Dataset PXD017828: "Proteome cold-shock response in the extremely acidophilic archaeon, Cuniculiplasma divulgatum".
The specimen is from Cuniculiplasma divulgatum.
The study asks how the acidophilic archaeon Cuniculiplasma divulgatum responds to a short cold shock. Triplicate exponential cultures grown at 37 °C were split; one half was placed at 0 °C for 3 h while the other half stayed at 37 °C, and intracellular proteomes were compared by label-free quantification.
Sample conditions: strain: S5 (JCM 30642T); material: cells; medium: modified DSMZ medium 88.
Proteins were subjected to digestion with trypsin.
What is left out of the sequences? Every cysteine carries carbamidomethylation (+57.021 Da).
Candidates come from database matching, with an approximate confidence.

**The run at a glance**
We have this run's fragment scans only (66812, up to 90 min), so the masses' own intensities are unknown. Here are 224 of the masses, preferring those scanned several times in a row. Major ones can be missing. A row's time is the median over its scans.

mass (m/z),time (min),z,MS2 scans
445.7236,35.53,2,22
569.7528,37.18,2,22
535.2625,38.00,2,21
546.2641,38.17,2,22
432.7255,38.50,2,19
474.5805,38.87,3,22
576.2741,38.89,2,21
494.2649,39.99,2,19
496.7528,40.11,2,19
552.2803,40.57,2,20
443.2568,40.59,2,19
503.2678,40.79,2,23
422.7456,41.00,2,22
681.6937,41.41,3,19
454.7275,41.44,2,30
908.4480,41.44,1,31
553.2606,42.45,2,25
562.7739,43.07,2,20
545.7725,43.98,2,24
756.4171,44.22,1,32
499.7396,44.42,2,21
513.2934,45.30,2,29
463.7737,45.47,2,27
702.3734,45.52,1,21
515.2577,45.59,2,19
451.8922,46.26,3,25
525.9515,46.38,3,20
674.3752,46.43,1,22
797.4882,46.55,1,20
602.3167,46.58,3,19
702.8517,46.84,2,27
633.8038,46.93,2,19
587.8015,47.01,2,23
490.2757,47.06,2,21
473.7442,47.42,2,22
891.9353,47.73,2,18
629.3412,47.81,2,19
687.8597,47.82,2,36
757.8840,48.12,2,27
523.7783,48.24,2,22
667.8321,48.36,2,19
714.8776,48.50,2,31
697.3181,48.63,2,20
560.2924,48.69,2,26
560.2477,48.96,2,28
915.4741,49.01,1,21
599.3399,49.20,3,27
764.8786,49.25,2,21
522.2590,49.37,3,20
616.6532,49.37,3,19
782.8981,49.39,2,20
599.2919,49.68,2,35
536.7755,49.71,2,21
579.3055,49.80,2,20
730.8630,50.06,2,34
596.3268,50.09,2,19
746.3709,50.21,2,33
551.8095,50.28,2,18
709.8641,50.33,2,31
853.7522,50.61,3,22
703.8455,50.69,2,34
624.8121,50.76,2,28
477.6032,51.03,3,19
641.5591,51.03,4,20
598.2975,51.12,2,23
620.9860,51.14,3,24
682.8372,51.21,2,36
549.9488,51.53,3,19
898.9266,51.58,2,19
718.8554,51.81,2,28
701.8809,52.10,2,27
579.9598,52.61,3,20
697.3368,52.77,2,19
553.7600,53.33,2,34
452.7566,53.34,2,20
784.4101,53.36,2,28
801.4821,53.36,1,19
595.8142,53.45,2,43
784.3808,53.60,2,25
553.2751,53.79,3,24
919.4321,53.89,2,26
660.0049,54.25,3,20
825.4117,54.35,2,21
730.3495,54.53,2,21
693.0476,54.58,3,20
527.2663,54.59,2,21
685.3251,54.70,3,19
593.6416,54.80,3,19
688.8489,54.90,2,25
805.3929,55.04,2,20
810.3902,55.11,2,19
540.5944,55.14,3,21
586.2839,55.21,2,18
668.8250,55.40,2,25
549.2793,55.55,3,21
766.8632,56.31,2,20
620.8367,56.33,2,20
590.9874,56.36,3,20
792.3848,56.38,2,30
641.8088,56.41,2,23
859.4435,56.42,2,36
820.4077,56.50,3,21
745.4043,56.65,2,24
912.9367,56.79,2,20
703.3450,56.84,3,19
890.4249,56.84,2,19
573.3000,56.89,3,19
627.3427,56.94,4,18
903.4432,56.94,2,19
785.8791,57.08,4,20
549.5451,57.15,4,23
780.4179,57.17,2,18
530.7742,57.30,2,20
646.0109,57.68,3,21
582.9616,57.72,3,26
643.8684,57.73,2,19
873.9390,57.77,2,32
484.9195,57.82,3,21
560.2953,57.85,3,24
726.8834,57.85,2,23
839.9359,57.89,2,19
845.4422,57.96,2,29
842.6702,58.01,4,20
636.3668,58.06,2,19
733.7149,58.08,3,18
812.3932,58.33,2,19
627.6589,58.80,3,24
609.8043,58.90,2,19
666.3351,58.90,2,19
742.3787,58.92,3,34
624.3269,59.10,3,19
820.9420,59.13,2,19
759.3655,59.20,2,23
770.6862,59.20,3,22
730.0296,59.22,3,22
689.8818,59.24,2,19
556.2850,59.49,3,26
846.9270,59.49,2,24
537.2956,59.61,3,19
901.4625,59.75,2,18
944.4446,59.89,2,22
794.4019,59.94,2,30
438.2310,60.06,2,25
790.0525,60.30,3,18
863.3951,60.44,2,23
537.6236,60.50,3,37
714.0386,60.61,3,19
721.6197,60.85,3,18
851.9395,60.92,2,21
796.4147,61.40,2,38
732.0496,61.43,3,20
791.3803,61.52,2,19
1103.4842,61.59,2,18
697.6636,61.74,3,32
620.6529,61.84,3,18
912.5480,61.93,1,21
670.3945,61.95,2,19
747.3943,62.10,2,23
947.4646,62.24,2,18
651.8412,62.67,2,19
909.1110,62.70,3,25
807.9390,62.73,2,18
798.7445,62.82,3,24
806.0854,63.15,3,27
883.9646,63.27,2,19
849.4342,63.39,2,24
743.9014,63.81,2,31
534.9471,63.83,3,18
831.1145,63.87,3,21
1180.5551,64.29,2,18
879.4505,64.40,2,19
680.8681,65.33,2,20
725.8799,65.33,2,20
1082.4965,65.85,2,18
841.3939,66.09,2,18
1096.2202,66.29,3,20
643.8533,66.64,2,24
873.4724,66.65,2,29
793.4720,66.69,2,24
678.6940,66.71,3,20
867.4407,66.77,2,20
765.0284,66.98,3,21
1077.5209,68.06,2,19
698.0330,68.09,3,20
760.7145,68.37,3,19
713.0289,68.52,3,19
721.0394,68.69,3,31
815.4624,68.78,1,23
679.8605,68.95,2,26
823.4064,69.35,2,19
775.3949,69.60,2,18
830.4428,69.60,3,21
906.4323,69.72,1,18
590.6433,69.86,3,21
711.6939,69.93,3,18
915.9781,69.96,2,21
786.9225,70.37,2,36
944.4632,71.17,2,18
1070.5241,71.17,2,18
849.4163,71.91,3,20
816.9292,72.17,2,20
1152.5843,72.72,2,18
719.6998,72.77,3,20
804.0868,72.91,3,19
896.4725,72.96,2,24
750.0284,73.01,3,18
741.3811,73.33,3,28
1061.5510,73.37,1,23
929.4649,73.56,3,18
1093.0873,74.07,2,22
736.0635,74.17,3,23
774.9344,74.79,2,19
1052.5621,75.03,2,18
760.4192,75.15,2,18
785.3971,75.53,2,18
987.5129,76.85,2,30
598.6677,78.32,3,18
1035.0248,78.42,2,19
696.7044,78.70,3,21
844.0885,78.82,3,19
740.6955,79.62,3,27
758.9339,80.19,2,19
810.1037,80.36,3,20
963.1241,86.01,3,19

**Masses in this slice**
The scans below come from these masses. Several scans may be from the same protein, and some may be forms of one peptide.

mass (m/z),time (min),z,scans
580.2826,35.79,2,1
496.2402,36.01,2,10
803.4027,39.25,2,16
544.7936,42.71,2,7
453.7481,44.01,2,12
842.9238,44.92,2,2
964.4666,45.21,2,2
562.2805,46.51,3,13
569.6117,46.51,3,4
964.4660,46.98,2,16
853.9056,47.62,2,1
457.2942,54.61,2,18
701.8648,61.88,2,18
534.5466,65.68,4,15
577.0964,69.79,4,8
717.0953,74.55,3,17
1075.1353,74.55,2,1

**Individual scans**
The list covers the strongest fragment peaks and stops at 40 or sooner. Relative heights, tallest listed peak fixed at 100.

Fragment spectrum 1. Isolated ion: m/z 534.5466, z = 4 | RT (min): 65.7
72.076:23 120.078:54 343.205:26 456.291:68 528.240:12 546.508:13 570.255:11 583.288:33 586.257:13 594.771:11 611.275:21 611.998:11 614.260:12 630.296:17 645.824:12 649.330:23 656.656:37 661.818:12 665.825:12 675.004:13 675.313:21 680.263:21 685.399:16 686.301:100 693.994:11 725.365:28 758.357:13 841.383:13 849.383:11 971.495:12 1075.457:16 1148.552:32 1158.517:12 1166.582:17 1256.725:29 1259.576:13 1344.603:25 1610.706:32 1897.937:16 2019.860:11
Candidate: IHIDPFKPVNEQINMVLK - 60%
Peak annotations: nothing assigned

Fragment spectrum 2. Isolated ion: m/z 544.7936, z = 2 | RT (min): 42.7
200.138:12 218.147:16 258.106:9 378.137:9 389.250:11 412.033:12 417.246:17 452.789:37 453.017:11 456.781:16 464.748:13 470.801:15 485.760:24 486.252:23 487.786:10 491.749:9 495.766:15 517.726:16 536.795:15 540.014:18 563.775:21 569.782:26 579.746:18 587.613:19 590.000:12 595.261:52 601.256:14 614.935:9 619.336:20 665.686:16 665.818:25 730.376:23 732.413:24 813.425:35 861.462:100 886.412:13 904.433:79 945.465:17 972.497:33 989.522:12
Candidate: VQEIEETLK - 99%
Peak annotations:
619.336: y5
732.413: y6
861.462: y7
989.522: y8
972.497: y8-NH3
486.252: y8-H2O²⁺
200.138: a2

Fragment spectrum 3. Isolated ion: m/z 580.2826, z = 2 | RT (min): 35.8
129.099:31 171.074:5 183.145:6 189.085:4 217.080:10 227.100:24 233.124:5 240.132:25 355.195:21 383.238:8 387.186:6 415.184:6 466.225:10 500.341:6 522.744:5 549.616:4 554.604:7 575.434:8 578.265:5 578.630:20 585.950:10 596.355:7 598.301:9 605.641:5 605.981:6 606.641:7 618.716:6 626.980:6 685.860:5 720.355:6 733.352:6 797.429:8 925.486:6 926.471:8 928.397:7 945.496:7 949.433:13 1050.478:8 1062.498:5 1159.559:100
Candidate: SGIEYGFSTAK - 60%
Peak annotations:
387.186: b4
240.132: b3-H2O
1159.559: precursor

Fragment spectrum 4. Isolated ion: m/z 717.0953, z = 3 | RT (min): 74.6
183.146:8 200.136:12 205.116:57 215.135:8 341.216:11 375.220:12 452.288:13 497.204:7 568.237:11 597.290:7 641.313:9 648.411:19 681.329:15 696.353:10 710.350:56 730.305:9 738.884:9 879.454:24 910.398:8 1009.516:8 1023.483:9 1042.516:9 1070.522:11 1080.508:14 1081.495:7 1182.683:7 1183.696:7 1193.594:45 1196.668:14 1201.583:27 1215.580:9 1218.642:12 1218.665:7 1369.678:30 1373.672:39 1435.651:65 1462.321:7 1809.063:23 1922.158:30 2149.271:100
Candidate: NLLDTSIQLVVNKPGLVIGR - 60%
Peak annotations:
1809.063: y17
1922.158: y18
341.216: b3
1196.668: b11
200.136: a2
2149.271: precursor

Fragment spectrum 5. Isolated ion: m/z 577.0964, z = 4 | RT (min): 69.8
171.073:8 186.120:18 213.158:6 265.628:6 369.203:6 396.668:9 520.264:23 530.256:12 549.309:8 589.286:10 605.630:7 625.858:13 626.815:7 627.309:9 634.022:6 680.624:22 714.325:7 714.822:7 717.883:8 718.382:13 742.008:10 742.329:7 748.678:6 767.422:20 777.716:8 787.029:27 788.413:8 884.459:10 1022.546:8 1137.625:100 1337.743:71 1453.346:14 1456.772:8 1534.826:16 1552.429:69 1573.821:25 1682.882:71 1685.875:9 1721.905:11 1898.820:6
Candidate: RNLLDTSIQLVVNKPGLVIGR - 60%
Peak annotations:
1137.625: b10-NH3

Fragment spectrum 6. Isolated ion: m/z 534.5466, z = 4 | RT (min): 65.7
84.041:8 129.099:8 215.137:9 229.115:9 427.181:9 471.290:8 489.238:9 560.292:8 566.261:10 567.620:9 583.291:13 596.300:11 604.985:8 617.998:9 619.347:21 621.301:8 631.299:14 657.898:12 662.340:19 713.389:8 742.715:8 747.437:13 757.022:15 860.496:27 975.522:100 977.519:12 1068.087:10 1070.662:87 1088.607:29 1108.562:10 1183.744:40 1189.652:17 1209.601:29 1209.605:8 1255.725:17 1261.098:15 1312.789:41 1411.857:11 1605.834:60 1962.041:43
Candidate: IHIDPFKPVNEQINMVLK - 60%
Peak annotations:
1068.087: precursor²⁺

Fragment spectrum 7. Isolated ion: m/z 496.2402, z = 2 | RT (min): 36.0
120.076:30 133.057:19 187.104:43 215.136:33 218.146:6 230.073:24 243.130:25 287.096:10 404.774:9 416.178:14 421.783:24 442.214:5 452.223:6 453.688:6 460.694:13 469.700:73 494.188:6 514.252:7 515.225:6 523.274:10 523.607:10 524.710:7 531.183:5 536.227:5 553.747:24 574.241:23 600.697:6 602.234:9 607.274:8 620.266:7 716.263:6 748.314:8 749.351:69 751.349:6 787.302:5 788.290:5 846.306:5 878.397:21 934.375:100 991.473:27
Candidate: IEAAMEEAK - 99%
Peak annotations:
218.146: y2
607.274: y5
749.351: y7
878.397: y8
243.130: b2
215.136: a2
991.473: precursor

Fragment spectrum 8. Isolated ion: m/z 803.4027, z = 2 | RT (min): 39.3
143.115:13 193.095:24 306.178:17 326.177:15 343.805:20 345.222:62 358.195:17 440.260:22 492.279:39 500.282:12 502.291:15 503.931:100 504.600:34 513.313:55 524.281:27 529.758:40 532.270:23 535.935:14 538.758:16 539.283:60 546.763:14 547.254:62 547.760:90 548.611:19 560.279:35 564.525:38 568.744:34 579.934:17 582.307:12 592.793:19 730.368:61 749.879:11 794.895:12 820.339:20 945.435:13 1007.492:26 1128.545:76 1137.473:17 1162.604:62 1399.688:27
Candidate: ESINPQTNAPNPPAR - 60%
Peak annotations:
440.260: y4
1162.604: y11
326.177: y3-NH3
524.281: y10-H2O²⁺
730.368: y14-NH3²⁺
794.895: precursor-NH3²⁺

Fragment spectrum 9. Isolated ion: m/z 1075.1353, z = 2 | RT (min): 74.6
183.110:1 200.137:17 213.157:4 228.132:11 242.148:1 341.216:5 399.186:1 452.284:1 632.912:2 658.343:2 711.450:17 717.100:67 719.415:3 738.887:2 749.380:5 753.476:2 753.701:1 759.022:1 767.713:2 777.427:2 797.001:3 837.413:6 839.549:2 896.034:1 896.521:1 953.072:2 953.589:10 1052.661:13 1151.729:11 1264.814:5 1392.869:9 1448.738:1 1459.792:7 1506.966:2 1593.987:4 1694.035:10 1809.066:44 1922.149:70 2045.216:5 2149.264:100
Candidate: NLLDTSIQLVVNKPGLVIGR - 99%
Peak annotations:
711.450: y7
839.549: y8
953.589: y9
1052.661: y10
1151.729: y11
1264.814: y12
632.912: y12²⁺
1392.869: y13
753.476: y14²⁺
797.001: y15²⁺
1694.035: y16
1809.066: y17
1922.149: y18
228.132: b2
341.216: b3
896.034: y17-H2O²⁺
896.521: y17-NH3²⁺
953.072: y18-NH3²⁺
200.137: a2
2149.264: precursor

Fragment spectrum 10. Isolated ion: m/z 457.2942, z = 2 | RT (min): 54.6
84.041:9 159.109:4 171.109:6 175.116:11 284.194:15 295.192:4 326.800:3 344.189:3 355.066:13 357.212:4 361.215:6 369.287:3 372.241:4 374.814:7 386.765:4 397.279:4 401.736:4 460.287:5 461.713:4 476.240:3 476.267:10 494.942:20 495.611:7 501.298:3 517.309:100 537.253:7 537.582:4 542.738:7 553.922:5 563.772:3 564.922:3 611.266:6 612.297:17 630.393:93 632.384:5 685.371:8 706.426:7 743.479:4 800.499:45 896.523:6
Candidate: LGIIGVSVR - 99%
Peak annotations:
175.116: y1
361.215: y3
460.287: y4
517.309: y5
630.393: y6
743.479: y7
372.241: y7²⁺
800.499: y8
171.109: b2
284.194: b3
397.279: b4
344.189: y3-NH3
369.287: a4
357.212: internal IGVS

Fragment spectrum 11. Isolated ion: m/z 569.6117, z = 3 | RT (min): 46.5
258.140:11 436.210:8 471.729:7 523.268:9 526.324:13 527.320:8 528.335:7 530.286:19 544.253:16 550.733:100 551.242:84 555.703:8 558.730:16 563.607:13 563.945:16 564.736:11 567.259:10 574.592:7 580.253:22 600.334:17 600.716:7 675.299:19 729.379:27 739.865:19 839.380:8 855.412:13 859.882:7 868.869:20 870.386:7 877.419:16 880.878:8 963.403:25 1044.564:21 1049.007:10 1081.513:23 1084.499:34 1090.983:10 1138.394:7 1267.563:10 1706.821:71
Candidate: EVNTENVGIEAGPVEK plus a sodium ion in place of a proton (+21.982 Da), site not determined - 40%
Peak annotations:
600.334: y6
739.865: y14²⁺
258.140: y2-H2O
563.607: precursor-H2O³⁺
563.945: precursor-NH3³⁺
1706.821: precursor

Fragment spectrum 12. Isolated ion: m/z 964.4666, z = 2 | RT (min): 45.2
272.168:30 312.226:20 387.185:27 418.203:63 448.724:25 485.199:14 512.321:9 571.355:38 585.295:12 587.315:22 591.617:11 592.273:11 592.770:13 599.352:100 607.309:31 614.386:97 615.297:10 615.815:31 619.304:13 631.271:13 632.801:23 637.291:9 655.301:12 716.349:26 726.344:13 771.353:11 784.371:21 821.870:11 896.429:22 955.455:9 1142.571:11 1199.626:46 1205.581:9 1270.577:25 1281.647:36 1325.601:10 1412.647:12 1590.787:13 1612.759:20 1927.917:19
Candidate: EVNTENVGIEAGPVEKNE - 60%
Peak annotations:
1142.571: y11
784.371: y15-H2O²⁺
955.455: precursor-H2O²⁺
1927.917: precursor

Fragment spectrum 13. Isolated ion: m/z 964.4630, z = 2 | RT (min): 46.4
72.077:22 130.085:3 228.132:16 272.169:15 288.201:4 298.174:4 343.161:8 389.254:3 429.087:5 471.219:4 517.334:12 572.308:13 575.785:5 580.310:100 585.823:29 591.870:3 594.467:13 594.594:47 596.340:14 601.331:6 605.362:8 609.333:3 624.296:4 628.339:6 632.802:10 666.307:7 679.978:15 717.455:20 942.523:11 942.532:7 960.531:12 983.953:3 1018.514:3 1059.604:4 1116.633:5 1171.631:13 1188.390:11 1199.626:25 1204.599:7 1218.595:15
Candidate: EVNTENVGIEAGPVEKNE - 60%
Peak annotations:
343.161: b3

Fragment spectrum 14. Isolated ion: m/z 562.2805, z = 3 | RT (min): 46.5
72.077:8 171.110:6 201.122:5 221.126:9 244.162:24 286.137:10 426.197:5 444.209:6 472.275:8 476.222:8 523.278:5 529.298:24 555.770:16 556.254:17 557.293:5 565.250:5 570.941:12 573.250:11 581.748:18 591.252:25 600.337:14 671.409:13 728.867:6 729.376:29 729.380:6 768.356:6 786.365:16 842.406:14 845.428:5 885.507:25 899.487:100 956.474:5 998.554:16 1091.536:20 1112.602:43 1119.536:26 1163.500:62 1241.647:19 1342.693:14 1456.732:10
Candidate: EVNTENVGIEAGPVEK - 99%
Peak annotations:
472.275: y4
529.298: y5
600.337: y6
729.376: y7
899.487: y9
998.554: y10
1112.602: y11
1241.647: y12
1342.693: y13
1456.732: y14
728.867: y14²⁺
444.209: b4
573.250: b5
786.365: b7
956.474: b9
426.197: b4-H2O
768.356: b7-H2O
201.122: a2

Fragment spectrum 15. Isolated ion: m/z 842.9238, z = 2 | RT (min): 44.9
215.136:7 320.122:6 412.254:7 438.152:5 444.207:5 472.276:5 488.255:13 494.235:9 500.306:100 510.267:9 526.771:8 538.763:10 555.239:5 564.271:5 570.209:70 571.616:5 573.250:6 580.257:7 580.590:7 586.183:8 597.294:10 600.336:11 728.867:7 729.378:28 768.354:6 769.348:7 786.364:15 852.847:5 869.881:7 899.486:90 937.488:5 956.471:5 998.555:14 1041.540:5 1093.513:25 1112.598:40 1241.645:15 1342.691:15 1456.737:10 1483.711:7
Same neutral mass as scan 14, at another charge, but 2 min earlier. Recurring here: that scan's y7, y9, y10, y11, y12, y13, y14 and y14²⁺.
Candidate: EVNTENVGIEAGPVEK - 99%
Peak annotations:
472.276: y4
600.336: y6
729.378: y7
899.486: y9
998.555: y10
1112.598: y11
1241.645: y12
1342.691: y13
1456.737: y14
728.867: y14²⁺
444.207: b4
573.250: b5
786.364: b7
956.471: b9
555.239: b5-H2O
768.354: b7-H2O
769.348: b7-NH3

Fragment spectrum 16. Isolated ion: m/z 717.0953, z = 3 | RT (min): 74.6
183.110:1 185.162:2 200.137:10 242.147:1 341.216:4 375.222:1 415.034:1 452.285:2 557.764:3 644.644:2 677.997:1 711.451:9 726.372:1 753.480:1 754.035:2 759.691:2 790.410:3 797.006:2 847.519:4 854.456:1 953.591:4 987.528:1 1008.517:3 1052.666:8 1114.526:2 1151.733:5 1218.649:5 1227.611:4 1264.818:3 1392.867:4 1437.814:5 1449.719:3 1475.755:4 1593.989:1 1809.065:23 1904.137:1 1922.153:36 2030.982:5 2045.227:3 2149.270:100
Same neutral mass as scan 9, in a different charge state and at about the same time. Shared peaks include that scan's y10, y11, y12, y13, y14²⁺, y15²⁺, y17 and y18.
Candidate: NLLDTSIQLVVNKPGLVIGR - 99%
Peak annotations:
711.451: y7
953.591: y9
1052.666: y10
1151.733: y11
1264.818: y12
1392.867: y13
753.480: y14²⁺
797.006: y15²⁺
847.519: y16²⁺
1809.065: y17
1922.153: y18
341.216: b3
1904.137: y18-H2O
200.137: a2
2149.270: precursor

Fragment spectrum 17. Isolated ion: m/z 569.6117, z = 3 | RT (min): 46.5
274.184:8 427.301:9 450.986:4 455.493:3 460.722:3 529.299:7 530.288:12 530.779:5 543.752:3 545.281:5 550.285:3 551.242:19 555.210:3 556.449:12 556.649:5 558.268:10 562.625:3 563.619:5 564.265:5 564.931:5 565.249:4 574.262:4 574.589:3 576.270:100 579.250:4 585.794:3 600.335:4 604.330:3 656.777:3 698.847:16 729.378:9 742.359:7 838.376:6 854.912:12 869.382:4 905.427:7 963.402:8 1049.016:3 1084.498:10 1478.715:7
Candidate: EVNTENVGIEAGPVEK with a sodium ion in place of a proton (+21.982 Da) (unlocalised) - 40%
Peak annotations:
529.299: y5
600.335: y6
729.378: y7
1478.715: y14
563.619: precursor-H2O³⁺

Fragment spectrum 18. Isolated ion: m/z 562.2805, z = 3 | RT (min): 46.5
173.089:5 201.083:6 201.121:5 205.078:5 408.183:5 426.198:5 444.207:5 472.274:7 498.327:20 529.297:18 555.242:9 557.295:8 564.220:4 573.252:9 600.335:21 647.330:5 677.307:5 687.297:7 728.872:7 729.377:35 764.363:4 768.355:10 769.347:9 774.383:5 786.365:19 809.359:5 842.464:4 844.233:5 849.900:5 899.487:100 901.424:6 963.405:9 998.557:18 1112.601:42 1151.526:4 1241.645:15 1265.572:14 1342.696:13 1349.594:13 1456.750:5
The same precursor as scan 14 and at about the same time. The peaks in common include scan 14's y7, y9, y10, y11, y12, y13, y14 and y14²⁺.
Candidate: EVNTENVGIEAGPVEK - 99%
Peak annotations:
472.274: y4
529.297: y5
600.335: y6
729.377: y7
842.464: y8
899.487: y9
998.557: y10
1112.601: y11
1241.645: y12
1342.696: y13
1456.750: y14
728.872: y14²⁺
444.207: b4
573.252: b5
687.297: b6
786.365: b7
426.198: b4-H2O
555.242: b5-H2O
768.355: b7-H2O
769.347: b7-NH3
201.121: a2

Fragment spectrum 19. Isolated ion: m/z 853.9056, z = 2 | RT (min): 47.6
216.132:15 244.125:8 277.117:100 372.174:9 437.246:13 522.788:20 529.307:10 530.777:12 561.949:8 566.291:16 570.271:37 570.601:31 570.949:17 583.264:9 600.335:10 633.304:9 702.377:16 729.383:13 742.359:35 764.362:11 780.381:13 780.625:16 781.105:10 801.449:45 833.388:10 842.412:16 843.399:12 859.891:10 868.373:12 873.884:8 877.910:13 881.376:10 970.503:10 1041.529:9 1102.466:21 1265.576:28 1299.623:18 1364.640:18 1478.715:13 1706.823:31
Candidate: EVNTENVGIEAGPVEK with a sodium ion in place of a proton (+21.982 Da) (unlocalised) - 35%
Peak annotations:
529.307: y5
600.335: y6
1364.640: y13
1478.715: y14
843.399: b8
780.381: y15-H2O²⁺
1706.823: precursor

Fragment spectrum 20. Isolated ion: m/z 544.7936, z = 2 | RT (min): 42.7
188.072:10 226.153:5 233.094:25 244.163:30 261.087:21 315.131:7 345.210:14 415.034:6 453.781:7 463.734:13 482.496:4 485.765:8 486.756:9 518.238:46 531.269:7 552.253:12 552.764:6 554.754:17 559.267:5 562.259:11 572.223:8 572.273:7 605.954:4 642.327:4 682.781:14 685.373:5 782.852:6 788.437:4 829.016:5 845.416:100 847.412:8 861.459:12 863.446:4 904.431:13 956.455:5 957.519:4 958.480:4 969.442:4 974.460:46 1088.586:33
Candidate: VQEIEETLK - 60%
Peak annotations:
861.459: y7
486.756: y8-NH3²⁺
1088.586: precursor

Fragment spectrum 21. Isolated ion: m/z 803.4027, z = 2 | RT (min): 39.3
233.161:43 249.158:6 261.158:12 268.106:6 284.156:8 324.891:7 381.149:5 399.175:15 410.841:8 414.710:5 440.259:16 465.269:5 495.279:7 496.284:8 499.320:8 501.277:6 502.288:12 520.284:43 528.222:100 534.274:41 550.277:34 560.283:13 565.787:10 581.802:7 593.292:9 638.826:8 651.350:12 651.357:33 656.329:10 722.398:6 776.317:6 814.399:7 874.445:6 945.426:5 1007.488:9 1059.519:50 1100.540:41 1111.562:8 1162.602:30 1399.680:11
Candidate: ESINPQTNAPNPPAR - 90%
Peak annotations:
440.259: y4
651.357: y6
722.398: y7
1162.602: y11
581.802: y11²⁺
638.826: y12²⁺

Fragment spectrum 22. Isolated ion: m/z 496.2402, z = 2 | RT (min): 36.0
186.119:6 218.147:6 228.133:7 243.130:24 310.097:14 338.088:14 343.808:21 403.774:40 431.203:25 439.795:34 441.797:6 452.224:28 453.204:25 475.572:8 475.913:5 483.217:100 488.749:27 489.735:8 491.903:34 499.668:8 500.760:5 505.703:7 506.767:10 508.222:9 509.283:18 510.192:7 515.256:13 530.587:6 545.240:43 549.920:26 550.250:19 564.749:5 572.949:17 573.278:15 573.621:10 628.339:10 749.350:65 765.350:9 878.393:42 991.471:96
The same precursor as scan 7 and at about the same time. The peaks in common include that scan's b2, y2, y7 and y8.
Candidate: IEAAMEEAK - 90%
Peak annotations:
218.147: y2
749.350: y7
878.393: y8
243.130: b2
991.471: precursor

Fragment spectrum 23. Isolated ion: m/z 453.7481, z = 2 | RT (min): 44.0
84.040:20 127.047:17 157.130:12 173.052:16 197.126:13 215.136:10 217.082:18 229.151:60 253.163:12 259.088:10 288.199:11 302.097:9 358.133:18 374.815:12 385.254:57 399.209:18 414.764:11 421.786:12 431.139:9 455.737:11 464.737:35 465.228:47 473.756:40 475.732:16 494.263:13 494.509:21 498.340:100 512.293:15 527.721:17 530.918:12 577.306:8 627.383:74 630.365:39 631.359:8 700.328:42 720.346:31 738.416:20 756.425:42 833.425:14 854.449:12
Candidate: no reliable match

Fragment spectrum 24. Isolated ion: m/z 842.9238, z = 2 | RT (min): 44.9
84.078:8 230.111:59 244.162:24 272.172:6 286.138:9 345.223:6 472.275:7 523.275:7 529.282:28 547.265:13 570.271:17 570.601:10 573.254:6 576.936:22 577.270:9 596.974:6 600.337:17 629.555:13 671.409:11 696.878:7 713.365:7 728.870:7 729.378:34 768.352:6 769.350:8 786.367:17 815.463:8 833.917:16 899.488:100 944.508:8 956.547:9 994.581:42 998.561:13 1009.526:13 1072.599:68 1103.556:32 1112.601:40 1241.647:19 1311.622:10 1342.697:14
The same precursor as scan 15 and at about the same time. The peaks in common include that scan's y6, y7, y9, y10, y11, y12, y13 and y14²⁺.
Candidate: EVNTENVGIEAGPVEK - 99%
Peak annotations:
472.275: y4
600.337: y6
729.378: y7
899.488: y9
998.561: y10
1112.601: y11
1241.647: y12
1342.697: y13
728.870: y14²⁺
573.254: b5
786.367: b7
768.352: b7-H2O
769.350: b7-NH3
833.917: precursor-H2O²⁺

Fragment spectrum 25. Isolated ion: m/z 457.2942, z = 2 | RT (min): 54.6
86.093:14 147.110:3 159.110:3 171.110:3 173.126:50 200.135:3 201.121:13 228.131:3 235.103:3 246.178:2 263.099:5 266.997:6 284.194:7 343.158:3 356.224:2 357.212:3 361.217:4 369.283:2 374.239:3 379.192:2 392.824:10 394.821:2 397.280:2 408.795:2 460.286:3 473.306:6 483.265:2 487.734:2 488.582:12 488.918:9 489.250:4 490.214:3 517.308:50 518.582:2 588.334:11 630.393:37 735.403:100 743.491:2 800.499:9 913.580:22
The same precursor as scan 10 and at about the same time. The peaks in common include scan 10's b2, b3, b4, y3, y4, y5, y6 and y8.
Candidate: LGIIGVSVR - 99%
Peak annotations:
361.217: y3
460.286: y4
517.308: y5
630.393: y6
800.499: y8
171.110: b2
284.194: b3
397.280: b4
369.283: a4
913.580: precursor
357.212: internal IGVS

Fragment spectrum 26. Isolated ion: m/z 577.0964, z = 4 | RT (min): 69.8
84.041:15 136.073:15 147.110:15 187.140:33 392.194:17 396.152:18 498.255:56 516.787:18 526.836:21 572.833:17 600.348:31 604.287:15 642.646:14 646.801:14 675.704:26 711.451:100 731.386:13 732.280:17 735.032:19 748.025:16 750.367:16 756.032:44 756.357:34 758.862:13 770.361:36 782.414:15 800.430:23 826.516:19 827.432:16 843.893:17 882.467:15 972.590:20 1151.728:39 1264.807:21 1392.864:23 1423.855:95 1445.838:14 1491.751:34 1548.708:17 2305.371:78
Against scan 16, this peptide measures about 156.09 Da heavier. Recurring here: scan 16's y7, y11, y12 and y13.
Candidate: RNLLDTSIQLVVNKPGLVIGR - 90%
Peak annotations:
711.451: y7
526.836: y10²⁺
1151.728: y11
1264.807: y12
1392.864: y13
800.430: b7
782.414: b7-H2O
572.833: precursor-NH3⁴⁺
2305.371: precursor

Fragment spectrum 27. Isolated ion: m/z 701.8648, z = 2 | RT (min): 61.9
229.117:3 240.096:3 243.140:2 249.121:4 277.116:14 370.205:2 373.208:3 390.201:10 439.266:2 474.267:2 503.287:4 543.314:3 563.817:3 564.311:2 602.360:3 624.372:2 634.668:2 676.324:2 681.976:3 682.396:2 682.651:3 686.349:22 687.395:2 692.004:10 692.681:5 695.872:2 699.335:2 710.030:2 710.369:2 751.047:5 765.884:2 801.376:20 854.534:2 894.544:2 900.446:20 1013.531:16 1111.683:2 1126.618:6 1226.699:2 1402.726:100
Candidate: FEILVDPDAVER - 99%
Peak annotations:
474.267: y4
686.349: y6
801.376: y7
900.446: y8
1013.531: y9
1126.618: y10
563.817: y10²⁺
277.116: b2
390.201: b3
503.287: b4
602.360: b5
249.121: a2
1402.726: precursor
229.117: internal VE

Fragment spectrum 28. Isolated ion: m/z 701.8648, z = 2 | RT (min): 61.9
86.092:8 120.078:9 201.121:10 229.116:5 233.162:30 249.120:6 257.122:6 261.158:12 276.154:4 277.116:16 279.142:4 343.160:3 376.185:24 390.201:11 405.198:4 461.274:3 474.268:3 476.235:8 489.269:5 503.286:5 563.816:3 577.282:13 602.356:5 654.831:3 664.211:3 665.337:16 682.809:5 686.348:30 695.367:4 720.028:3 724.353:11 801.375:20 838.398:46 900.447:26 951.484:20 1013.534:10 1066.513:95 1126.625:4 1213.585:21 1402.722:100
The same precursor as scan 27 and at about the same time. Recurring here: that scan's b5, y4, y6, y7, y8, y9, y10 and y10²⁺.
Candidate: FEILVDPDAVER - 99%
Peak annotations:
474.268: y4
686.348: y6
801.375: y7
900.447: y8
1013.534: y9
1126.625: y10
563.816: y10²⁺
277.116: b2
390.201: b3
503.286: b4
602.356: b5
249.120: a2
1402.722: precursor

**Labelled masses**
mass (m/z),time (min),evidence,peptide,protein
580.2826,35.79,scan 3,SGIEYGFSTAK (uncertain),"rps3, if the peptide is right"
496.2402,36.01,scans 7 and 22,IEAAMEEAK,SBDS family ribosome maturation protein (A0A1N5SVG5)
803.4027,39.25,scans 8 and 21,ESINPQTNAPNPPAR,SBDS family ribosome maturation protein (A0A1N5SVG5)
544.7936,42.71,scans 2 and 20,VQEIEETLK,rps3
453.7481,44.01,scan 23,unknown,-
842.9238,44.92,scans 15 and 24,EVNTENVGIEAGPVEK,rps3
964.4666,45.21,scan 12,EVNTENVGIEAGPVEKNE (uncertain),"rps3, if the peptide is right"
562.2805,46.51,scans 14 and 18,EVNTENVGIEAGPVEK,rps3
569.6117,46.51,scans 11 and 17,EVNTENVGIEAGPVEK with a sodium ion in place of a proton (+21.982 Da) (unlocalised) (only a guess),"rps3, if the peptide is right"
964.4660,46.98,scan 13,EVNTENVGIEAGPVEKNE (uncertain),"rps3, if the peptide is right"
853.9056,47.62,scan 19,"EVNTENVGIEAGPVEK and a sodium ion in place of a proton (+21.982 Da), position not fixed by the fragments (only a guess)","rps3, if the peptide is right"
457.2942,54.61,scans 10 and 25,LGIIGVSVR,rps3
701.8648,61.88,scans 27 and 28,FEILVDPDAVER,SBDS family ribosome maturation protein (A0A1N5SVG5)
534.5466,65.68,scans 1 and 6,IHIDPFKPVNEQINMVLK (uncertain),"SBDS family ribosome maturation protein (A0A1N5SVG5), if the peptide is right"
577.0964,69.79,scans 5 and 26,RNLLDTSIQLVVNKPGLVIGR,rps3
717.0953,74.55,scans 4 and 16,NLLDTSIQLVVNKPGLVIGR,rps3
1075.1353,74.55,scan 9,NLLDTSIQLVVNKPGLVIGR,rps3

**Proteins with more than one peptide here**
- Scans 2, 9, 10, 14, 15, 16, 18, 24, 25 and 26: 5 peptides of Small ribosomal subunit protein uS3 (rps3, A0A1N5VYF9). These scans cover residues 36-56, 61-69, 172-180 and 203-218 of its 220 residues. Scans 3, 4, 5, 11, 12, 13, 17, 19 and 20 may belong here too.
- Scans 7, 21, 22, 27 and 28: 3 peptides of SBDS family ribosome maturation protein (CPM_0329, A0A1N5SVG5). These scans cover residues 19-30 and 109-132 of its 229 residues. Scans 1, 6 and 8 may belong here too.